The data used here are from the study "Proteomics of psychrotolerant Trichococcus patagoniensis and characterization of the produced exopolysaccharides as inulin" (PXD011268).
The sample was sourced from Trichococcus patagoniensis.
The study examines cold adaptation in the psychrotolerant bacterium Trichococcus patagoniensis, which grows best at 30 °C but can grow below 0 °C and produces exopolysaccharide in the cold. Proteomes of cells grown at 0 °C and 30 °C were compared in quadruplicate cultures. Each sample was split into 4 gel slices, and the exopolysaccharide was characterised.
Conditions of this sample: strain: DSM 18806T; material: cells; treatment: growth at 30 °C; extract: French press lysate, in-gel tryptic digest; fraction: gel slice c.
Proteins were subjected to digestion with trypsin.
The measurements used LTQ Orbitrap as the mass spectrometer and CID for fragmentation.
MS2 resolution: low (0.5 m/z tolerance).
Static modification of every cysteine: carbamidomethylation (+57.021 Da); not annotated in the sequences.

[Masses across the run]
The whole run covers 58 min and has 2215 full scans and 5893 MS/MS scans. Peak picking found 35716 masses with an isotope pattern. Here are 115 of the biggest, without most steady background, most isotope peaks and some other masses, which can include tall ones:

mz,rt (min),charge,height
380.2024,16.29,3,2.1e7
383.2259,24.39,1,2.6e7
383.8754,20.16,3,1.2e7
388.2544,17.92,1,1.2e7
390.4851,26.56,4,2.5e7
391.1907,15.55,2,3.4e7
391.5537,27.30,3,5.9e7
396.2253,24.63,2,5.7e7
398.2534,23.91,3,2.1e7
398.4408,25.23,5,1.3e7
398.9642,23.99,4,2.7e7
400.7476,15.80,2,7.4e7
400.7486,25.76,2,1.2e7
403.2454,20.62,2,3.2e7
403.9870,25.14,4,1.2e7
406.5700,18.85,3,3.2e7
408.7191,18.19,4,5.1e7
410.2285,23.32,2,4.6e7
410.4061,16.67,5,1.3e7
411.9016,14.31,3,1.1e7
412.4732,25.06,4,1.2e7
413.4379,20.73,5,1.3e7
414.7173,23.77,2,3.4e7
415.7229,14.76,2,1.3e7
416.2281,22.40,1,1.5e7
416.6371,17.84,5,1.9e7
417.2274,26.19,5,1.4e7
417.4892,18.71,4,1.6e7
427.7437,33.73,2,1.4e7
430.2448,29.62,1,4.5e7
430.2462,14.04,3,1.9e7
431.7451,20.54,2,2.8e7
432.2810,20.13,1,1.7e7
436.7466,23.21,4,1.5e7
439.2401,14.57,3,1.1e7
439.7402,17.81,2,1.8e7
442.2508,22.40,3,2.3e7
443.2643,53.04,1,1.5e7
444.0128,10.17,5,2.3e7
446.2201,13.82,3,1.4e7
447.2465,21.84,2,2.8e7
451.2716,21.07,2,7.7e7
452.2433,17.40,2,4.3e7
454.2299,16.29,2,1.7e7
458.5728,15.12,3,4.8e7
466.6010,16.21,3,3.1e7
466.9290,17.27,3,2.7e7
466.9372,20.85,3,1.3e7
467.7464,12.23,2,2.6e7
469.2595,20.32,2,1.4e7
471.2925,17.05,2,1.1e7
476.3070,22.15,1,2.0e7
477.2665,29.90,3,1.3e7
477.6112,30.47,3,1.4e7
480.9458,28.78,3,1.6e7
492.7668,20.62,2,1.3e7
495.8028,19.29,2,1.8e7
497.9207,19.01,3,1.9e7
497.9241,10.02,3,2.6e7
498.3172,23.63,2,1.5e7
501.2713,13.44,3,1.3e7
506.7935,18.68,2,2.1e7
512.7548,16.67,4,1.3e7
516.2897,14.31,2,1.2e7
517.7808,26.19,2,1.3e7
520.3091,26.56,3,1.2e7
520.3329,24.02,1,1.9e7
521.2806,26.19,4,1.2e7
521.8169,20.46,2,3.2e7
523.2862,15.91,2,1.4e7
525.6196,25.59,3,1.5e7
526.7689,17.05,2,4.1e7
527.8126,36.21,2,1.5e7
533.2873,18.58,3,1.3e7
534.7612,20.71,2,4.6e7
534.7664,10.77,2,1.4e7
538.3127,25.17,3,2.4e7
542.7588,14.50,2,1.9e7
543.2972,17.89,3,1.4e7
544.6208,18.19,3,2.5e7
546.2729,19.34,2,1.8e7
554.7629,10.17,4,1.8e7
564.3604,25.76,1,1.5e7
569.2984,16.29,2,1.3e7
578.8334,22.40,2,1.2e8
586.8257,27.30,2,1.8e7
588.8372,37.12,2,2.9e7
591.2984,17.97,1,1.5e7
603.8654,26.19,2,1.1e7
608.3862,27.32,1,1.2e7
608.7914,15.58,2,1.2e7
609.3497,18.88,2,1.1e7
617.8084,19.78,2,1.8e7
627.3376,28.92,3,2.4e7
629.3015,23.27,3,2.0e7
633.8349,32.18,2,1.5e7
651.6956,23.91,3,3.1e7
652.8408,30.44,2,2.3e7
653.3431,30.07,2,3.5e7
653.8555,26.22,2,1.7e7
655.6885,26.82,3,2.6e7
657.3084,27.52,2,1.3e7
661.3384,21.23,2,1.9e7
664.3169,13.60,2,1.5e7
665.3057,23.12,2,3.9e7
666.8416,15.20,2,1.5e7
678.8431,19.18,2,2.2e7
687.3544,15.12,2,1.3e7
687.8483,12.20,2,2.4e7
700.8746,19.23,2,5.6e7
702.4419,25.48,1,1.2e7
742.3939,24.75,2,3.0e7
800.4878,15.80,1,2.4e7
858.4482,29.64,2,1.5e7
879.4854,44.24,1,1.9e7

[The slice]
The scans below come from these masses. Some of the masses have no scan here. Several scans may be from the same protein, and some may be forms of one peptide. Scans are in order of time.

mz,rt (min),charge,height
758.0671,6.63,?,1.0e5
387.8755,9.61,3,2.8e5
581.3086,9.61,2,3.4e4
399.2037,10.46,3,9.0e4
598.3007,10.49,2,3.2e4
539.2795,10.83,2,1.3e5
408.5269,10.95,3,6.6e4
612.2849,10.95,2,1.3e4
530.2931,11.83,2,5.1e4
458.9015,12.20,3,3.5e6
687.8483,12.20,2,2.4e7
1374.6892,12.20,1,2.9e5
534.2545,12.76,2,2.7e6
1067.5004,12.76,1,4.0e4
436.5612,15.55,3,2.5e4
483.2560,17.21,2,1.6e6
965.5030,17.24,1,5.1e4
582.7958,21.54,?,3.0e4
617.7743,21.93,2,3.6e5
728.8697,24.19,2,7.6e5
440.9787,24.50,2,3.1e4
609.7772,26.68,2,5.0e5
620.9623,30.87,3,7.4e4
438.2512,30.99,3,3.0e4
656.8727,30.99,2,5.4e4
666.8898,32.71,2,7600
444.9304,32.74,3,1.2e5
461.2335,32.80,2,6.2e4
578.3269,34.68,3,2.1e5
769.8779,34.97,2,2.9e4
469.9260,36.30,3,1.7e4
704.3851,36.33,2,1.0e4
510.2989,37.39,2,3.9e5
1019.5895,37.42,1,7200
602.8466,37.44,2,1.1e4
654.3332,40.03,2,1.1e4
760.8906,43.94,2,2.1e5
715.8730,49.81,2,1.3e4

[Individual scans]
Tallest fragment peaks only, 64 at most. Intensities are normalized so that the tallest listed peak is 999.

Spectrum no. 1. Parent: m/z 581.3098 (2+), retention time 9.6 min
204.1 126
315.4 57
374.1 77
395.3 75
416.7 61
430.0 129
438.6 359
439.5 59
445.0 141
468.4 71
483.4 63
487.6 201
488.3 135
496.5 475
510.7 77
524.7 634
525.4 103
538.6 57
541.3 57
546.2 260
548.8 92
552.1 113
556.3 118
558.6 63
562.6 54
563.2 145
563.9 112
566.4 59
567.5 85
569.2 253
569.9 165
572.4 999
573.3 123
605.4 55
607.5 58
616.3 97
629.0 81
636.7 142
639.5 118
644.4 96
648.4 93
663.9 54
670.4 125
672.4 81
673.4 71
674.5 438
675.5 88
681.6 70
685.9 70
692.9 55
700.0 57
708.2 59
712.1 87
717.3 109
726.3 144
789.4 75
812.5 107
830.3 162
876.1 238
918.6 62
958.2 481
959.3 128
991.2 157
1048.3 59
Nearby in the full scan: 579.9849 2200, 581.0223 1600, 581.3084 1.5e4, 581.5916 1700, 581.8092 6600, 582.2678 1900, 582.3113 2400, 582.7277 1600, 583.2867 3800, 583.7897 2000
Candidate: LGDSDKTIQGK (confidence 0.99)
Protein: tRNA pseudouridine synthase A (truA, A0A2T5IM93)
What each peak is: [(204.1, "y2 +GK"), (445.0, "y4 +IQ"), (546.2, "y5 +T"), (674.5, "y6 +K"), (789.4, "y7 +D"), (395.3, "y7^2"), (438.6, "y8^2 +S"), (991.2, "y9 +D"), (496.5, "y9^2"), (1048.3, "y10 +G"), (524.7, "y10^2"), (616.3, "b6"), (717.3, "b7 +T"), (830.3, "b8 +I"), (958.2, "b9 +Q"), (572.4, "precursor-18^2"), (675.5, "y6+i"), (959.3, "b9+i")]

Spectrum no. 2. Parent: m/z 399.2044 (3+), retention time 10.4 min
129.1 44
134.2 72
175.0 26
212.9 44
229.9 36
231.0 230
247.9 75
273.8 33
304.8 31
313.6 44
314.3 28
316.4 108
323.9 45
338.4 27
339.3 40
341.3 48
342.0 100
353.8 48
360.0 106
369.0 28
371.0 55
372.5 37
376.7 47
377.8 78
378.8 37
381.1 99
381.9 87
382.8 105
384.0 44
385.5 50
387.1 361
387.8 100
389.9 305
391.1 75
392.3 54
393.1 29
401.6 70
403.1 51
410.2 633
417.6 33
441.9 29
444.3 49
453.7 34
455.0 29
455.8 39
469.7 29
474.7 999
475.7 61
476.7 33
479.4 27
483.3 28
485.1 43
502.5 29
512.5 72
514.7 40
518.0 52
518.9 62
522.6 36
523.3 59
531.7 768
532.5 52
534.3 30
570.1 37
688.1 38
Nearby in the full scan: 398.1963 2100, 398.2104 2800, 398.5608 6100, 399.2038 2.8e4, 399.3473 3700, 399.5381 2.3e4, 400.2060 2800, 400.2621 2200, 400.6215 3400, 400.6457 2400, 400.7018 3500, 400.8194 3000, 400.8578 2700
Candidate: KKYNATIEND (confidence 0.99)
Protein: PTS system IIC component (Gat family) (C8U37_110108, A0A2T5IK24)
What each peak is: [(134.2, "y1 +D"), (410.2, "b7^2"), (474.7, "b8^2 +E"), (531.7, "b9^2 +N"), (231.0, "y2-17"), (360.0, "y3-17")]

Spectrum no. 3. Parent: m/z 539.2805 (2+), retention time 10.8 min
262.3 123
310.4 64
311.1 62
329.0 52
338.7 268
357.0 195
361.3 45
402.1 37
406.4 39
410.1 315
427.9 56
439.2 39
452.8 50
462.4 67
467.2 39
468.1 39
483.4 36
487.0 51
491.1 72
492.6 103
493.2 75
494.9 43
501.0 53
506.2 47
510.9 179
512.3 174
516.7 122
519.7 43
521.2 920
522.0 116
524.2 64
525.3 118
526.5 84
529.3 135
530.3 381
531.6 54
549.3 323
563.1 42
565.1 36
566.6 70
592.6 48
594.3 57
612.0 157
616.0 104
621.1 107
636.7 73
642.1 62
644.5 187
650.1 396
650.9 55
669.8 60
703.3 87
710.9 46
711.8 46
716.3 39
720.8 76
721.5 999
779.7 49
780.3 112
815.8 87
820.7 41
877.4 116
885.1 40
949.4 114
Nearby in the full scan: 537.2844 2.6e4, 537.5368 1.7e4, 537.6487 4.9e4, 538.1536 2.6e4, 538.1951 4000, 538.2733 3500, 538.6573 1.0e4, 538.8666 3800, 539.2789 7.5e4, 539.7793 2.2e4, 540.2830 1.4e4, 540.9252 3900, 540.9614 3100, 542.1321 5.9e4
Candidate: EAGVATSTVSR (confidence 0.99)
Protein: LacI family transcriptional regulator (C8U37_10480, A0A2T5INS2)
What each peak is: [(262.3, "y2 +SR"), (549.3, "y5 +STV"), (650.1, "y6 +T"), (721.5, "y7 +A"), (877.4, "y9 +GV"), (357.0, "b4"), (529.3, "b6 +AT"), (616.0, "b7 +S"), (703.3, "y7-18"), (410.1, "b5-18"), (530.3, "precursor-18^2")]

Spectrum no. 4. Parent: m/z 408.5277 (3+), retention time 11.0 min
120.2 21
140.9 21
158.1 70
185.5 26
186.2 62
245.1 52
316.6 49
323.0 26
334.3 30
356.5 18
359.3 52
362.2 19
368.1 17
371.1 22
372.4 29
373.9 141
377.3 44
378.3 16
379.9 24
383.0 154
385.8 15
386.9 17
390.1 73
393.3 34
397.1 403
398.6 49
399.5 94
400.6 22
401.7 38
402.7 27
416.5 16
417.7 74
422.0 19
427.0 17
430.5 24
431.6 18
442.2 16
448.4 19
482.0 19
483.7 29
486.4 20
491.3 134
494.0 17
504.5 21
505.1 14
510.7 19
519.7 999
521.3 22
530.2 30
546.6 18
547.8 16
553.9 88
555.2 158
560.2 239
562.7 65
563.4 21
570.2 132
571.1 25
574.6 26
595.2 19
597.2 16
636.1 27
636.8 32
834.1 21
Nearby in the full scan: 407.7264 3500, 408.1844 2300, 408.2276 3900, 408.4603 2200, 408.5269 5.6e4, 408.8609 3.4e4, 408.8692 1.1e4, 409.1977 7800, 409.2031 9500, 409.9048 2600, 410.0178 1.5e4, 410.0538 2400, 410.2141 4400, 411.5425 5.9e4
Candidate: NAGFSDEERAK (confidence 0.99)
Protein: Exodeoxyribonuclease-3 (C8U37_1055, A0A2T5IMR9)
What each peak is: [(316.6, "y5^2"), (417.7, "y7^2 +SD"), (491.3, "y8^2 +F"), (519.7, "y9^2 +G"), (555.2, "y10^2 +A"), (186.2, "b2 +NA"), (390.1, "b4 +GF"), (158.1, "a2"), (373.9, "y6^2 or y3"), (120.2, "imm(F)")]

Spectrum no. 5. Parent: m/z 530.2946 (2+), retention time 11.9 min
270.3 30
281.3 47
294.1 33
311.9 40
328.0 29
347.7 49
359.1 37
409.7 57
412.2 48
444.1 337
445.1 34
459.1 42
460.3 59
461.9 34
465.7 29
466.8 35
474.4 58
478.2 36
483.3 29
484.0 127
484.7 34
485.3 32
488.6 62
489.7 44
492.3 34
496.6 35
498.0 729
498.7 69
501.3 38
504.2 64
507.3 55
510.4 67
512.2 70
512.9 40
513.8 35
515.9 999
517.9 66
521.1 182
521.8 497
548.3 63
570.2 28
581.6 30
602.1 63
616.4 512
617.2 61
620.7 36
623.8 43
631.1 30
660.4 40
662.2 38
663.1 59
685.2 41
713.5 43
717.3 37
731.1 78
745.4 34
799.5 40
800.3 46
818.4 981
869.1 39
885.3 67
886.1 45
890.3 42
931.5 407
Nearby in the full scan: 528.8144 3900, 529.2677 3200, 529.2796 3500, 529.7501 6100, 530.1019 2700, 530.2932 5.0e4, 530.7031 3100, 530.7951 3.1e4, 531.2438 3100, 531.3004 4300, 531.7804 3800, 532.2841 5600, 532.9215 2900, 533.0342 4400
Candidate: unidentified

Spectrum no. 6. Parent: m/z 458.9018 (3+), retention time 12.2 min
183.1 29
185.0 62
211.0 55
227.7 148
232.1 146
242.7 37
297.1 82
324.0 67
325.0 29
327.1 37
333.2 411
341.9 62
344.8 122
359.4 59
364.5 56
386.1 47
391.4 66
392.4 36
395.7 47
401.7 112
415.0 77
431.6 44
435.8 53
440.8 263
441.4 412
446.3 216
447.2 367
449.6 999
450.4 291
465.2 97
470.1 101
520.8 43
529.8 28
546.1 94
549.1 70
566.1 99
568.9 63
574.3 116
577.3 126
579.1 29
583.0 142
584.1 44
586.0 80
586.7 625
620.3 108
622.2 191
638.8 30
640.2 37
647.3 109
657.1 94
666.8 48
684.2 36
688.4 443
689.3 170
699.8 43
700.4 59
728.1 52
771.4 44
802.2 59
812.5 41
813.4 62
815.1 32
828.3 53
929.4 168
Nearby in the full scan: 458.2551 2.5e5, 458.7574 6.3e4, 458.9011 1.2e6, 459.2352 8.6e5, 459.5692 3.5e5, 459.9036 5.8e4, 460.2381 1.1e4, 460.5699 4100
Candidate: LANETGAATVNEGK (confidence 0.99)
Protein: PTS system IIC component (Gat family) (C8U37_110108, A0A2T5IK24)
What each peak is: [(333.2, "y3 +EGK"), (447.2, "y4 +N"), (647.3, "y6 +TV"), (185.0, "b2 +LA"), (586.7, "b12^2"), (771.4, "y8-18"), (929.4, "y10-18"), (577.3, "b12-18^2"), (465.2, "b10^2 or y10-18^2")]

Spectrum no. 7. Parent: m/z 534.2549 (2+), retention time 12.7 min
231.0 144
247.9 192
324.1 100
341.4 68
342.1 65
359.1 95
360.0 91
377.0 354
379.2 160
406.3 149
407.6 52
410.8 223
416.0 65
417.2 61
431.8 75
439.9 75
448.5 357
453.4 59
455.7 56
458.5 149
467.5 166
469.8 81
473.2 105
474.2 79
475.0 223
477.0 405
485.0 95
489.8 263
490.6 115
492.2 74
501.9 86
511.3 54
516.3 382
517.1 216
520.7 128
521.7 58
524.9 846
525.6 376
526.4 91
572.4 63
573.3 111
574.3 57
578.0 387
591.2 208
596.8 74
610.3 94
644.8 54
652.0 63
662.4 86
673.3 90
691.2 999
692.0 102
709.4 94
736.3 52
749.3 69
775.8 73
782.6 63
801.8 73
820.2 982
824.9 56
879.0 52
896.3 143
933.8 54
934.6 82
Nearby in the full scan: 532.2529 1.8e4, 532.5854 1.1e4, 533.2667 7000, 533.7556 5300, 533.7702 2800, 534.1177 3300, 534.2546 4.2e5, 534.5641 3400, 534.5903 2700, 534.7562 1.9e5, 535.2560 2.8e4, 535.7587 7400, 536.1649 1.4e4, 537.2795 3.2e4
Candidate: KYNATIEND (confidence 0.99)
Protein: PTS system IIC component (Gat family) (C8U37_110108, A0A2T5IK24)
What each peak is: [(247.9, "y2 +ND"), (377.0, "y3 +E"), (489.8, "y4 +I"), (591.2, "y5 +T"), (662.4, "y6 +A"), (477.0, "b4"), (578.0, "b5 +T"), (691.2, "b6 +I"), (820.2, "b7 +E"), (231.0, "y2-17"), (673.3, "b6-18"), (524.9, "precursor-18^2"), (692.0, "b6+i")]

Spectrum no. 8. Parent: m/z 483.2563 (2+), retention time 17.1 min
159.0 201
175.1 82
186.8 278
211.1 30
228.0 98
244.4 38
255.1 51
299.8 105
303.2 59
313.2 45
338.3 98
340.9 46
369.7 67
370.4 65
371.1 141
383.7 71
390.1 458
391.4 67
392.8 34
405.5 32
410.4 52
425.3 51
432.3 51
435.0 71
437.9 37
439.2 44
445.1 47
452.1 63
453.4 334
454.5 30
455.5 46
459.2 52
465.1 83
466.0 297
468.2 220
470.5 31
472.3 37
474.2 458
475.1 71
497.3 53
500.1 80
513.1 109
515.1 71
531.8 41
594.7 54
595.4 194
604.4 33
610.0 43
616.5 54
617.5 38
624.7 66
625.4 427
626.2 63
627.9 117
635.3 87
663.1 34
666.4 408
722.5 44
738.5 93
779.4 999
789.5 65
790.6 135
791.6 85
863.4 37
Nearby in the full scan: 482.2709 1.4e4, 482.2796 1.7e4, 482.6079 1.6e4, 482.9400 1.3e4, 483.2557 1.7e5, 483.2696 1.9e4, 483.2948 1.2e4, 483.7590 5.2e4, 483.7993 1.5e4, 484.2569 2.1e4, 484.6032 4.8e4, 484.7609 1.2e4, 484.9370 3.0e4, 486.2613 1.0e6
Candidate: SVIAEQYR (confidence 0.99)
Protein: Tyrosine-protein kinase CpsD (C8U37_102132, A0A2T5IQE0)
What each peak is: [(175.1, "y1 +R"), (338.3, "y2 +Y"), (466.0, "y3 +Q"), (595.4, "y4 +E"), (666.4, "y5 +A"), (779.4, "y6 +I"), (390.1, "y6^2"), (186.8, "b2 +SV"), (371.1, "b4 +IA"), (500.1, "b5 +E"), (159.0, "a2"), (474.2, "precursor-18^2")]

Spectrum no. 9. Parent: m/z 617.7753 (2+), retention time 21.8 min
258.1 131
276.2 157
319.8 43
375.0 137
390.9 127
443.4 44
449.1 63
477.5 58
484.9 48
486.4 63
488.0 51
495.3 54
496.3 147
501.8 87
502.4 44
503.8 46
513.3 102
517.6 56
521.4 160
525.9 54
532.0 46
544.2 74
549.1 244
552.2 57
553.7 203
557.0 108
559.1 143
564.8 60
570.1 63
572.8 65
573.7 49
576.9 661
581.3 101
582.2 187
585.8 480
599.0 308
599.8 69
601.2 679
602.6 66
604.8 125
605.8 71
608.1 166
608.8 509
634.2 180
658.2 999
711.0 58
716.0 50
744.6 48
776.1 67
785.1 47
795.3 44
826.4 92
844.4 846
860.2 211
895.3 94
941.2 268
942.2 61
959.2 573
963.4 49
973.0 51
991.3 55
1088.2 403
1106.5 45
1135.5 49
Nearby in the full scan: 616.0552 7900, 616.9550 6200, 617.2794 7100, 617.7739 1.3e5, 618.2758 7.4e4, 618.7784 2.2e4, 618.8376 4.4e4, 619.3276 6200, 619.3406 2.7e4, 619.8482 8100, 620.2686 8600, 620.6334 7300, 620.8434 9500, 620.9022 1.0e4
Candidate: AGDM[+15.9949]WGPEVEK (confidence 0.99)
Protein: PTS system IIC component (Gat family) (C8U37_110108, A0A2T5IK24)
What each peak is: [(276.2, "y2 +EK"), (375.0, "y3 +V"), (601.2, "y5 +PE"), (658.2, "y6 +G"), (844.4, "y7 +W"), (991.3, "y8 +M[+15.9949]"), (496.3, "y8^2"), (1106.5, "y9 +D"), (553.7, "y9^2"), (582.2, "y10^2 +G"), (390.9, "b4"), (576.9, "b5 +W"), (634.2, "b6 +G"), (860.2, "b8 +PE"), (959.2, "b9 +V"), (1088.2, "b10 +E"), (258.1, "y2-18"), (826.4, "y7-18"), (559.1, "b5-18"), (941.2, "b9-18"), (549.1, "a5"), (608.8, "precursor-18^2"), (942.2, "b9-18+i")]

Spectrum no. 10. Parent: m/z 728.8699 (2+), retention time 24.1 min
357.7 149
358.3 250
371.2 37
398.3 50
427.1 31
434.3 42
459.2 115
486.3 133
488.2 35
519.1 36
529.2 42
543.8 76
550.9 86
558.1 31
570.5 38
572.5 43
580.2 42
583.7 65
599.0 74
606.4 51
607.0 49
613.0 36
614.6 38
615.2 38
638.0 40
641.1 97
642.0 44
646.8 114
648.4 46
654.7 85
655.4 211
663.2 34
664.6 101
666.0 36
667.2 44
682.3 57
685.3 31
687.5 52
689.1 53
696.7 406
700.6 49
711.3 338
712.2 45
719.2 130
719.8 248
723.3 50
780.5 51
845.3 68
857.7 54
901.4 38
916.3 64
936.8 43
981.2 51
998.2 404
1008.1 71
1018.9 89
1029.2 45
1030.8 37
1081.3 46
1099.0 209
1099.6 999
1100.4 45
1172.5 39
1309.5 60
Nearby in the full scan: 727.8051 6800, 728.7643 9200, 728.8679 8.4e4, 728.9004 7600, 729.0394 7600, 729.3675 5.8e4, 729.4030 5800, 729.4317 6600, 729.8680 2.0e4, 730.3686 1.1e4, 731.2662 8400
Candidate: VDRDLEGNVTPIE (confidence 0.99)
Protein: Phosphate-binding protein (C8U37_106148, A0A2T5IMM3)
What each peak is: [(358.3, "y3 +PIE"), (459.2, "y4 +T"), (558.1, "y5 +V"), (371.2, "b3 +VDR"), (486.3, "b4 +D"), (998.2, "b9"), (1099.6, "b10 +T"), (1309.5, "b12 +PI"), (655.4, "y6-17 or b12^2"), (711.3, "b6-17 or y7-18"), (719.8, "precursor-18^2"), (1100.4, "b10+i")]

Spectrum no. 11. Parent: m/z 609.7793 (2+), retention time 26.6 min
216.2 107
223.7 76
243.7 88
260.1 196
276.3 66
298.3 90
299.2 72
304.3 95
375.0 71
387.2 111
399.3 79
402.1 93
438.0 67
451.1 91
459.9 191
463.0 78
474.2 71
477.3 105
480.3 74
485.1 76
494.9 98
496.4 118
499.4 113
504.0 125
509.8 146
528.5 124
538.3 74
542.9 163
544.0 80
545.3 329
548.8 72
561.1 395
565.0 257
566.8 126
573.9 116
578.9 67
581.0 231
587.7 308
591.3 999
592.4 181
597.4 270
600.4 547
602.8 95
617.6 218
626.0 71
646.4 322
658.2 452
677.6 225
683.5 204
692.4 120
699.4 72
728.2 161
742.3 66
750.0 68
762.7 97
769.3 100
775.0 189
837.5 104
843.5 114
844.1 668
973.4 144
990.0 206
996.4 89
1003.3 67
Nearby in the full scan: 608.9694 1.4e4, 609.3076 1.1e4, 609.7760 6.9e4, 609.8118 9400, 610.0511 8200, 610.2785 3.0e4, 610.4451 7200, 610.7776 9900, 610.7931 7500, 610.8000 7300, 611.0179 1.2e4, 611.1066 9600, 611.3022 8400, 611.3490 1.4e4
Candidate: AGDMWGPEVEK (confidence 0.99)
Protein: PTS system IIC component (Gat family) (C8U37_110108, A0A2T5IK24)
What each peak is: [(504.0, "y4"), (658.2, "y6 +GP"), (243.7, "b3 +AGD"), (561.1, "b5 +MW"), (542.9, "b5-18"), (844.1, "y7 or b8"), (600.4, "precursor-18^2")]

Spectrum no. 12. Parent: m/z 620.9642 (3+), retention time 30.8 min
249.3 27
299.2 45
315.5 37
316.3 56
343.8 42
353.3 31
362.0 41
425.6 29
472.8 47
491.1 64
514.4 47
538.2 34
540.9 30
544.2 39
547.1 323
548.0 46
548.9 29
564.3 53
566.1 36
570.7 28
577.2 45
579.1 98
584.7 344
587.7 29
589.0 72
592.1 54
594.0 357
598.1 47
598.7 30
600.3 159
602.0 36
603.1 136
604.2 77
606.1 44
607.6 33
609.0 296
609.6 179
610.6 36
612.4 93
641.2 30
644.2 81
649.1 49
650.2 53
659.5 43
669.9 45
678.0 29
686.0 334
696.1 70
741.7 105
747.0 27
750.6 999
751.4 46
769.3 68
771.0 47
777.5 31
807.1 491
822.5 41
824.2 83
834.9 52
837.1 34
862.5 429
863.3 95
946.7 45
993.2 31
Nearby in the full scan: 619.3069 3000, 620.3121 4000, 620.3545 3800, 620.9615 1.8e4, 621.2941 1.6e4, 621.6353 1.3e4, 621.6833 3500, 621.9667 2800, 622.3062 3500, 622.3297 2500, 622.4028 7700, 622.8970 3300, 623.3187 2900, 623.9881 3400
Candidate: M[+15.9949]TIEYDGGRYLGWQR (confidence 0.99)
Protein: tRNA pseudouridine synthase A (truA, A0A2T5IM93)
What each peak is: [(659.5, "y5"), (822.5, "y6 +Y"), (547.1, "y9^2 +GGR"), (686.0, "y11^2 +YD"), (750.6, "y12^2 +E"), (807.1, "y13^2 +I"), (362.0, "b3 +M[+15.9949]TI"), (491.1, "b4 +E"), (769.3, "b6 +YD"), (741.7, "y12-18^2 or y12-17^2")]

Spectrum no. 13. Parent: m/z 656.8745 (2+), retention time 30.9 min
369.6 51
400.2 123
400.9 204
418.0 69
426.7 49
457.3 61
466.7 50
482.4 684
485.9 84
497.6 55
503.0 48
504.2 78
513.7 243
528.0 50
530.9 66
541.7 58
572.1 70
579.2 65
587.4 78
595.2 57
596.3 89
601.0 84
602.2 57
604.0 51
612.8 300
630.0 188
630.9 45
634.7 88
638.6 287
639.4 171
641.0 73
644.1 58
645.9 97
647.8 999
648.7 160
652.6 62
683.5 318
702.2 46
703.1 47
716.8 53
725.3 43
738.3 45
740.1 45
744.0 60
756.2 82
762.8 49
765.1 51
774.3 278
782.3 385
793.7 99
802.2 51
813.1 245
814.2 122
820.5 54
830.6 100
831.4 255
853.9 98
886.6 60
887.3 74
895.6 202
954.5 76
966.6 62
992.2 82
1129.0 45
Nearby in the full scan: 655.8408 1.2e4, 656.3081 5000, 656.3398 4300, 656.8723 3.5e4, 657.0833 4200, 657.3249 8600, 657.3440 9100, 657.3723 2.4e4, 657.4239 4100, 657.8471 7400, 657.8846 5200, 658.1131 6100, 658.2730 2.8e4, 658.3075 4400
Candidate: QFAAIVSNPPIR (confidence 0.99)
Protein: 16S rRNA m(2)G 1207 methyltransferase (C8U37_1114, A0A2T5IJC3)
What each peak is: [(482.4, "y4"), (596.3, "y5 +N"), (683.5, "y6 +S"), (782.3, "y7 +V"), (895.6, "y8 +I"), (966.6, "y9 +A"), (418.0, "b4"), (831.4, "b8"), (579.2, "y5-17"), (400.2, "b4-18"), (647.8, "precursor-18^2")]

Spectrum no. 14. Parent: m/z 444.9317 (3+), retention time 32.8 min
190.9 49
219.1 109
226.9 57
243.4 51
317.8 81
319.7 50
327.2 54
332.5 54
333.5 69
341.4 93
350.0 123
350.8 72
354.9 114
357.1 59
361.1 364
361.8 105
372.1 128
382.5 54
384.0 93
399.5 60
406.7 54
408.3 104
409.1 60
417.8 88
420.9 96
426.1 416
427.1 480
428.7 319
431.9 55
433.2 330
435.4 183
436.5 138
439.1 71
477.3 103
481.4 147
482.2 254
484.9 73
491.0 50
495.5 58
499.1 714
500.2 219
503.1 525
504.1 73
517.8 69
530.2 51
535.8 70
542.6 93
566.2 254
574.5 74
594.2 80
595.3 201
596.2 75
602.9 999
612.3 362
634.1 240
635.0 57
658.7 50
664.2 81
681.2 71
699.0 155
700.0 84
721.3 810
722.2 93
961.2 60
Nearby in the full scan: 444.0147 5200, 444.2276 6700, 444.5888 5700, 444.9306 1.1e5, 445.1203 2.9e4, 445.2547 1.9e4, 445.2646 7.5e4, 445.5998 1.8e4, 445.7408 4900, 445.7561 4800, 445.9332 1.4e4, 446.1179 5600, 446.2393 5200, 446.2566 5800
Candidate: KGLSLISMMKPK (confidence 0.99)
Protein: Tyrosine-protein kinase CpsD (C8U37_102132, A0A2T5IQE0)
What each peak is: [(372.1, "y3 +KPK"), (503.1, "y4 +M"), (634.1, "y5 +M"), (721.3, "y6 +S"), (361.1, "y6^2"), (417.8, "y7^2 +I"), (517.8, "y9^2 +SL"), (602.9, "y11^2 +GL"), (499.1, "b5"), (612.3, "b6 +I"), (350.0, "b7^2 +S"), (481.4, "b9^2 +MM"), (226.9, "y2-17"), (482.2, "b5-17"), (500.2, "b5+i"), (504.1, "y4+i"), (635.0, "y5+i"), (722.2, "y6+i")]

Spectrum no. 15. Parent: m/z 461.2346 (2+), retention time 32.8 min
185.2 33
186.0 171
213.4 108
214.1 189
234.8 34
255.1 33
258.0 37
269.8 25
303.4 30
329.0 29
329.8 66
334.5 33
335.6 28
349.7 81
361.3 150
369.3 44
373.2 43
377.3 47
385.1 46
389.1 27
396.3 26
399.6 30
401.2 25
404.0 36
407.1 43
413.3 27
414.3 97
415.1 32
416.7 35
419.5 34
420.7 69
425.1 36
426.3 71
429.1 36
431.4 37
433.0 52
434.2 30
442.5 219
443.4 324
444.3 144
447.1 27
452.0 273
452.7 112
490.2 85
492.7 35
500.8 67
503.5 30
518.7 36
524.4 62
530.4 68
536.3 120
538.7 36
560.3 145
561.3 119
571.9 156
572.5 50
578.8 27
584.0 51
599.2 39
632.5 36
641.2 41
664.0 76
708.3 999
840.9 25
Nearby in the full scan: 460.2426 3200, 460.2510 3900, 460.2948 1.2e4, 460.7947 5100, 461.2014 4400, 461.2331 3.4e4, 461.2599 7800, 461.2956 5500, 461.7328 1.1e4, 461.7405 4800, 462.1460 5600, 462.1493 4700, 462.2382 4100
Candidate: NVFAWER (confidence 0.85)
Protein: Uncharacterized protein (C8U37_1217, A0A2T5ICP6)
What each peak is: [(490.2, "y3 +WER"), (561.3, "y4 +A"), (708.3, "y5 +F"), (214.1, "b2 +NV"), (361.3, "b3 +F"), (414.3, "b4-18")]

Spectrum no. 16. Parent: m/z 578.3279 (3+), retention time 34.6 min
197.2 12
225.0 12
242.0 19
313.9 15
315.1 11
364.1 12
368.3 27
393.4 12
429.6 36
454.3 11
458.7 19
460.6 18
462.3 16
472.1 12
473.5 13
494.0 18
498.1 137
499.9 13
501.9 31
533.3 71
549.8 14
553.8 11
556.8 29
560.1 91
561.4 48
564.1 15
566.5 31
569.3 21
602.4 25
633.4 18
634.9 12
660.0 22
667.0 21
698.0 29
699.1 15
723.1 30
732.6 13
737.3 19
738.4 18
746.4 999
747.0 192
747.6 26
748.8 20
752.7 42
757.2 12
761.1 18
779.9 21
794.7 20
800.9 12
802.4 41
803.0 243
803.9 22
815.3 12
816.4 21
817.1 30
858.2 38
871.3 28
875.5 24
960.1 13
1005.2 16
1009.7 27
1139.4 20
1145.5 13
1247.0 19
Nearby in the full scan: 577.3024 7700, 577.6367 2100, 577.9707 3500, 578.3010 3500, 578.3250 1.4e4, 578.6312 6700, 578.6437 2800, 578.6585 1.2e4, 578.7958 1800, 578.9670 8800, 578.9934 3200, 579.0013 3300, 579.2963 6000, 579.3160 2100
Candidate: KIPFFNKPLDADSLK (confidence 0.99)
Protein: PTS system IIC component (Gat family) (C8U37_110108, A0A2T5IK24)
What each peak is: [(533.3, "y5"), (698.0, "y12^2"), (746.4, "y13^2 +P"), (498.1, "y13^3"), (803.0, "y14^2 +I"), (747.6, "b6"), (875.5, "b7 +K")]

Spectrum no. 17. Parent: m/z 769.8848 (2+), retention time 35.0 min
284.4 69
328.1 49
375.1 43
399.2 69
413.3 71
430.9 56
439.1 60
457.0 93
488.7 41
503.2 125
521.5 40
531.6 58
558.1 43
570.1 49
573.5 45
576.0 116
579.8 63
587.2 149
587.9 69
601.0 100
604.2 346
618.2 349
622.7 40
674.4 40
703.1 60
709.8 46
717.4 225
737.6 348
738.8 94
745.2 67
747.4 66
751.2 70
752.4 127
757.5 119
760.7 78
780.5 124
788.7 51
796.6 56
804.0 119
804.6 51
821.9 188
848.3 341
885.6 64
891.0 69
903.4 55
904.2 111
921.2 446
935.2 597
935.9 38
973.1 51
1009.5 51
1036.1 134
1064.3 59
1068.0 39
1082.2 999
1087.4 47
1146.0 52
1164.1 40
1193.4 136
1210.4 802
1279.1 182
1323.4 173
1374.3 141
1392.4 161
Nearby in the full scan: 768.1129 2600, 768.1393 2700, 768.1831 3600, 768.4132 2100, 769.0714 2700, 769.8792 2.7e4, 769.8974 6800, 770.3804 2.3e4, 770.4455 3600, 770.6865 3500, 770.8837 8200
Candidate: TNIQFSMVDQDLK (confidence 0.99)
Protein: Tyrosine-protein kinase CpsD (C8U37_102132, A0A2T5IQE0)
What each peak is: [(375.1, "y3 +DLK"), (503.2, "y4 +Q"), (618.2, "y5 +D"), (717.4, "y6 +V"), (848.3, "y7 +M"), (935.2, "y8 +S"), (1082.2, "y9 +F"), (1210.4, "y10 +Q"), (1323.4, "y11 +I"), (457.0, "b4"), (604.2, "b5 +F"), (921.2, "b8 +SMV"), (1036.1, "b9 +D"), (1164.1, "b10 +Q"), (1279.1, "b11 +D"), (1392.4, "b12 +L"), (601.0, "y5-17"), (1064.3, "y9-18"), (1193.4, "y10-17"), (439.1, "b4-18"), (587.2, "b5-17"), (804.0, "b7-18"), (903.4, "b8-18"), (904.2, "b8-17"), (1374.3, "b12-18"), (576.0, "a5"), (760.7, "precursor-18^2")]

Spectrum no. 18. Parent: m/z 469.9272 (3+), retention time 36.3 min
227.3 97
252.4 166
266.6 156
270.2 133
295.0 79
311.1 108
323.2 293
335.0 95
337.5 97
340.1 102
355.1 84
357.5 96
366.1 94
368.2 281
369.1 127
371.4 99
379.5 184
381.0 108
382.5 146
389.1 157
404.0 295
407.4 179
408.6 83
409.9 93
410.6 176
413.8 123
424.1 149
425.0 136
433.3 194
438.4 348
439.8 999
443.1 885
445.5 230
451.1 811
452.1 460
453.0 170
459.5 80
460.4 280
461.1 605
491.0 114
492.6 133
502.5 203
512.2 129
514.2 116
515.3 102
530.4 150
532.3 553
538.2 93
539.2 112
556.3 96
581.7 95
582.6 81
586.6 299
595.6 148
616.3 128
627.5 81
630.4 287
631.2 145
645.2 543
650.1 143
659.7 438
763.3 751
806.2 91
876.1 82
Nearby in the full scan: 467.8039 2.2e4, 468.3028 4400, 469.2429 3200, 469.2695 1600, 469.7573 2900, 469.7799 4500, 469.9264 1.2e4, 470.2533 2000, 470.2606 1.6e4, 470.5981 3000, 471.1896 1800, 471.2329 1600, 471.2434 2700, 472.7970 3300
Candidate: DKGYWIIQSVKA (confidence 0.99)
Protein: 16S rRNA m(2)G 1207 methyltransferase (C8U37_1114, A0A2T5IJC3)
What each peak is: [(404.0, "y4"), (532.3, "y5 +Q"), (645.2, "y6 +I"), (323.2, "y6^2"), (650.1, "b5"), (763.3, "b6 +I"), (438.4, "b7^2 +I"), (502.5, "b8^2 +Q"), (595.6, "b10^2 +SV"), (659.7, "b11^2 +K"), (514.2, "y5-18")]

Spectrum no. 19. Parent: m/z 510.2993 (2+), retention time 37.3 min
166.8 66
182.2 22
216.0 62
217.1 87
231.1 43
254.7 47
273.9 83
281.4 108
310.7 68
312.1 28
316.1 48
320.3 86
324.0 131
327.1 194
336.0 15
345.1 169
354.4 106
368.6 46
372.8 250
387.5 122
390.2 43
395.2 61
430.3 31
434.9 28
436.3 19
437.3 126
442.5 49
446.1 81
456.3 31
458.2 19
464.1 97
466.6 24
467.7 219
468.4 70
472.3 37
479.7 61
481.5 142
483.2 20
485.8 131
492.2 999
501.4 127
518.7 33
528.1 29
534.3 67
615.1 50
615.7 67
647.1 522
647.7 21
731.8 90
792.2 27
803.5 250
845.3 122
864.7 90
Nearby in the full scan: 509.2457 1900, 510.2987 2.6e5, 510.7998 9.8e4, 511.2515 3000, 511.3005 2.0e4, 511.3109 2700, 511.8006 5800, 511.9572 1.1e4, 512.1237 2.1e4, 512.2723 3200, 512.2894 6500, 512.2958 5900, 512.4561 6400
Candidate: TDGVIFVIR (confidence 0.99)
Protein: Tyrosine-protein kinase CpsD (C8U37_102132, A0A2T5IQE0)
What each peak is: [(534.3, "y4"), (647.1, "y5 +I"), (324.0, "y5^2"), (803.5, "y7 +GV"), (217.1, "b2 +TD"), (273.9, "b3 +G"), (372.8, "b4 +V"), (845.3, "b8"), (615.1, "b6-18"), (501.4, "precursor-18^2")]

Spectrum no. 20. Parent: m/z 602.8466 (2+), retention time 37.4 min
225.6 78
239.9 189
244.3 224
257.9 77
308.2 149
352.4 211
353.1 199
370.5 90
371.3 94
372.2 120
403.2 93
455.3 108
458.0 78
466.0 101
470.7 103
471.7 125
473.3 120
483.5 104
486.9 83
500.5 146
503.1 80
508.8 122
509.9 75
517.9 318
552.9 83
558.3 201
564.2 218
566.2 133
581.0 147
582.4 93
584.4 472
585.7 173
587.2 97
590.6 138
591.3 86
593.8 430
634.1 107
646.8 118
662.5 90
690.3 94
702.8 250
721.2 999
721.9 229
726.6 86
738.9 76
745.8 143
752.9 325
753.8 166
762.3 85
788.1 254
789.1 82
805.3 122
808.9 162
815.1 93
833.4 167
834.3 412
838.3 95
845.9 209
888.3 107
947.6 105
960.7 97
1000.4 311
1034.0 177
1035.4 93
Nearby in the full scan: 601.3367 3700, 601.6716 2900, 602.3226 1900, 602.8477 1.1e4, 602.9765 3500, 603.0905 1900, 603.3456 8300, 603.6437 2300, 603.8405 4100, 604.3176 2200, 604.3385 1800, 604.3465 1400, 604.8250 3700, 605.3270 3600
Against scan 14, the neutral mass is about 128.09 Da lighter. The peaks in common include scan 14's y3, y4, y6 and y9^2. Moved by the same mass: that scan's b5 to 371.3 (b4 here).
Candidate: GLSLISMMKPK (confidence 0.99)
Protein: Tyrosine-protein kinase CpsD (C8U37_102132, A0A2T5IQE0)
What each peak is: [(244.3, "y2 +PK"), (372.2, "y3 +K"), (503.1, "y4 +M"), (721.2, "y6 +SM"), (834.3, "y7 +I"), (947.6, "y8 +L"), (517.9, "y9^2 +S"), (257.9, "b3 +GLS"), (371.3, "b4 +L"), (833.4, "b8"), (353.1, "b4-18"), (593.8, "precursor-18^2")]

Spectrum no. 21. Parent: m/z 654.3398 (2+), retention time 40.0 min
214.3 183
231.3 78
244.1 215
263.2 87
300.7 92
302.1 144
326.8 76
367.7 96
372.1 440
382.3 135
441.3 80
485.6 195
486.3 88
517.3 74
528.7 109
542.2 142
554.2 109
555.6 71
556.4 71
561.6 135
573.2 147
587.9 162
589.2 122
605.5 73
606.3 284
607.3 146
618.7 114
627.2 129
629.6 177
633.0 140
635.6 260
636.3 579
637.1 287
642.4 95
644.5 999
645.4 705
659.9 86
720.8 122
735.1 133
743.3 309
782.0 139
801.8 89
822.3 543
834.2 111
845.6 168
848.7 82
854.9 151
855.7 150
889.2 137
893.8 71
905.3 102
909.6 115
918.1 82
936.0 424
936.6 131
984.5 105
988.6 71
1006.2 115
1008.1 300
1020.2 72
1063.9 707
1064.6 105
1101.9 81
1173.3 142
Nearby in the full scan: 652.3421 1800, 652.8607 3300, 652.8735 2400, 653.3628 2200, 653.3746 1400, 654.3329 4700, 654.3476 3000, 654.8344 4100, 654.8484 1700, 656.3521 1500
Candidate: DALWSSYLQPK (confidence 0.99)
Protein: Uncharacterized protein (C8U37_1217, A0A2T5ICP6)
What each peak is: [(244.1, "y2 +PK"), (372.1, "y3 +Q"), (822.3, "y7"), (573.2, "b5")]

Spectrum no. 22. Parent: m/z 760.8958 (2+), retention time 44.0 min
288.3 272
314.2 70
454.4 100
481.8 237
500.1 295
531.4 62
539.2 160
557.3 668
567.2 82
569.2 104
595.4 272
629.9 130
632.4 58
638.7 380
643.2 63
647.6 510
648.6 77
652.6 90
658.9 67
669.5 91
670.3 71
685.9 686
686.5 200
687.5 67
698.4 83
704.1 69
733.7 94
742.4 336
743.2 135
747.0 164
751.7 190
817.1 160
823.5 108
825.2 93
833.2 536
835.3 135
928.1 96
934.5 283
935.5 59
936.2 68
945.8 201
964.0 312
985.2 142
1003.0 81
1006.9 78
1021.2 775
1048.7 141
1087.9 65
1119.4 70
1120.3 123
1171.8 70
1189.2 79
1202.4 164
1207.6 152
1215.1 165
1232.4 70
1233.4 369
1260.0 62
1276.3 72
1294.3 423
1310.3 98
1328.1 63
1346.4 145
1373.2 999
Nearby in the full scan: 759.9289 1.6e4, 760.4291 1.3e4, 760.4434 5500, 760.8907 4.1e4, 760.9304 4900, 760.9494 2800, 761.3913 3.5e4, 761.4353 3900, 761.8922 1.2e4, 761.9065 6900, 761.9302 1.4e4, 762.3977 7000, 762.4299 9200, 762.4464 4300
Candidate: LLSWSTFEGPDIR (confidence 0.99)
Protein: PTS system IIC component (Gat family) (C8U37_110108, A0A2T5IK24)
What each peak is: [(557.3, "y5"), (685.9, "y6 +E"), (833.2, "y7 +F"), (934.5, "y8 +T"), (1021.2, "y9 +S"), (1294.3, "y11 +SW"), (647.6, "y11^2"), (704.1, "y12^2 +L"), (314.2, "b3 +LLS"), (835.3, "b7"), (964.0, "b8 +E"), (1233.4, "b11 +GPD"), (1346.4, "b12 +I"), (539.2, "y5-18"), (1189.2, "y10-18"), (1276.3, "y11-18"), (569.2, "b5-18"), (817.1, "b7-18"), (936.2, "a8"), (500.1, "y4 or b4"), (751.7, "precursor-18^2"), (935.5, "y8+i")]

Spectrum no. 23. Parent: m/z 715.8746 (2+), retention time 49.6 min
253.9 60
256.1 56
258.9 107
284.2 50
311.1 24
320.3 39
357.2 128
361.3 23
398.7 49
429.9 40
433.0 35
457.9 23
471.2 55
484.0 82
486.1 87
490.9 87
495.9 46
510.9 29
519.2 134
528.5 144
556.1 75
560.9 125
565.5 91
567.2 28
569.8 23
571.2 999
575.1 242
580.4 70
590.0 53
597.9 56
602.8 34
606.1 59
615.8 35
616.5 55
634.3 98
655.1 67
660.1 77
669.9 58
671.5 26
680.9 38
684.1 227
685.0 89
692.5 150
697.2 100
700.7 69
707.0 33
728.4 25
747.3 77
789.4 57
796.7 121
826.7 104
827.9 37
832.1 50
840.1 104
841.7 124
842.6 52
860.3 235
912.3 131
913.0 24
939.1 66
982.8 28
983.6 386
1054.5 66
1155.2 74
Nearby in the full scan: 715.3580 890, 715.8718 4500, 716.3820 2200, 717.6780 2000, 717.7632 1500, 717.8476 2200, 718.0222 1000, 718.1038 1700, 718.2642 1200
Candidate: FGDGAADLLPIWR (confidence 0.99)
Protein: NH(3)-dependent NAD(+) synthetase (nadE, A0A2T5IMI2)
What each peak is: [(361.3, "y2 +WR"), (571.2, "y4 +PI"), (684.1, "y5 +L"), (912.3, "y7 +DL"), (983.6, "y8 +A"), (1054.5, "y9 +A"), (519.2, "b6"), (634.3, "b7 +D"), (747.3, "b8 +L"), (860.3, "b9 +L"), (606.1, "a7"), (685.0, "y5+i")]

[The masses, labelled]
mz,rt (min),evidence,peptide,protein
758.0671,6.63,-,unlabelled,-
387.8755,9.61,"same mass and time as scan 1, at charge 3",LGDSDKTIQGK,truA
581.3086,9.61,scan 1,LGDSDKTIQGK,truA
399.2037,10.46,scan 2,KKYNATIEND,PTS system IIC component (Gat family) (A0A2T5IK24)
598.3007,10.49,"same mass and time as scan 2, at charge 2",KKYNATIEND,PTS system IIC component (Gat family) (A0A2T5IK24)
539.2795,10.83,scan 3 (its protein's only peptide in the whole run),EAGVATSTVSR,LacI family transcriptional regulator (A0A2T5INS2) (rests on one peptide)
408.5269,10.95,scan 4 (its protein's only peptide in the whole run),NAGFSDEERAK,Exodeoxyribonuclease-3 (A0A2T5IMR9) (rests on one peptide)
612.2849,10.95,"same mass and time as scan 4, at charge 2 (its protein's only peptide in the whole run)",NAGFSDEERAK,Exodeoxyribonuclease-3 (A0A2T5IMR9) (rests on one peptide)
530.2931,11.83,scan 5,unlabelled,-
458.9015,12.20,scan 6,LANETGAATVNEGK,PTS system IIC component (Gat family) (A0A2T5IK24)
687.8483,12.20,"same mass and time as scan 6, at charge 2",LANETGAATVNEGK,PTS system IIC component (Gat family) (A0A2T5IK24)
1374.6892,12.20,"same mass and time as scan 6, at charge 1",LANETGAATVNEGK,PTS system IIC component (Gat family) (A0A2T5IK24)
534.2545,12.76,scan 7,KYNATIEND,PTS system IIC component (Gat family) (A0A2T5IK24)
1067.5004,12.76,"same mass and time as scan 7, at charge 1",KYNATIEND,PTS system IIC component (Gat family) (A0A2T5IK24)
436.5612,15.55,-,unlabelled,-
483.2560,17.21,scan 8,SVIAEQYR,Tyrosine-protein kinase CpsD (A0A2T5IQE0)
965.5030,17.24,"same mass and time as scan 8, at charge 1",SVIAEQYR,Tyrosine-protein kinase CpsD (A0A2T5IQE0)
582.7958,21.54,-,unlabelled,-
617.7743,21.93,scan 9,AGDM[+15.9949]WGPEVEK,PTS system IIC component (Gat family) (A0A2T5IK24)
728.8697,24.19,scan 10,VDRDLEGNVTPIE,Phosphate-binding protein (A0A2T5IMM3)
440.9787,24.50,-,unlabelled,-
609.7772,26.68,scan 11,AGDMWGPEVEK,PTS system IIC component (Gat family) (A0A2T5IK24)
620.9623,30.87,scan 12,M[+15.9949]TIEYDGGRYLGWQR,truA
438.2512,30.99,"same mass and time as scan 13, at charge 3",QFAAIVSNPPIR,16S rRNA m(2)G 1207 methyltransferase (A0A2T5IJC3)
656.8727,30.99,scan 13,QFAAIVSNPPIR,16S rRNA m(2)G 1207 methyltransferase (A0A2T5IJC3)
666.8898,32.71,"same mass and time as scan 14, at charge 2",KGLSLISMMKPK,Tyrosine-protein kinase CpsD (A0A2T5IQE0)
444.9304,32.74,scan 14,KGLSLISMMKPK,Tyrosine-protein kinase CpsD (A0A2T5IQE0)
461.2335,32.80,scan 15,NVFAWER,Uncharacterized protein (A0A2T5ICP6)
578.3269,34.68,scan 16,KIPFFNKPLDADSLK,PTS system IIC component (Gat family) (A0A2T5IK24)
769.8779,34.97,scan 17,TNIQFSMVDQDLK,Tyrosine-protein kinase CpsD (A0A2T5IQE0)
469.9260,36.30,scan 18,DKGYWIIQSVKA,16S rRNA m(2)G 1207 methyltransferase (A0A2T5IJC3)
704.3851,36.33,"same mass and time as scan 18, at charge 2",DKGYWIIQSVKA,16S rRNA m(2)G 1207 methyltransferase (A0A2T5IJC3)
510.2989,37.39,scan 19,TDGVIFVIR,Tyrosine-protein kinase CpsD (A0A2T5IQE0)
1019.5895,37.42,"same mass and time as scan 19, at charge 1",TDGVIFVIR,Tyrosine-protein kinase CpsD (A0A2T5IQE0)
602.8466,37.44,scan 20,GLSLISMMKPK,Tyrosine-protein kinase CpsD (A0A2T5IQE0)
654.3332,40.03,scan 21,DALWSSYLQPK,Uncharacterized protein (A0A2T5ICP6)
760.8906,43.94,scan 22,LLSWSTFEGPDIR,PTS system IIC component (Gat family) (A0A2T5IK24)
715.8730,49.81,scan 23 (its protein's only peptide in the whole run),FGDGAADLLPIWR,nadE (rests on one peptide)

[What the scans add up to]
- Scans 1 and 12: 2 peptides of tRNA pseudouridine synthase A (truA, A0A2T5IM93). These scans cover residues 6-31 of its 246 residues.
- Scans 2, 6, 7, 9, 11, 16 and 22: 6 peptides of PTS system IIC component (Gat family) (C8U37_110108, A0A2T5IK24). These scans cover residues 163-173, 202-216, 381-407 and 439-448 of its 448 residues.
- Scans 8, 14, 17, 19 and 20: 5 peptides of Tyrosine-protein kinase CpsD (C8U37_102132, A0A2T5IQE0). These scans cover residues 18-37, 41-53 and 186-194 of its 252 residues.
- Scans 13 and 18: 2 peptides of 16S rRNA m(2)G 1207 methyltransferase (C8U37_1114, A0A2T5IJC3). These scans cover residues 127-138 and 191-202 of its 202 residues.
- Scans 15 and 21: 2 peptides of Uncharacterized protein (C8U37_1217, A0A2T5ICP6). These scans cover residues 156-173 of its 263 residues.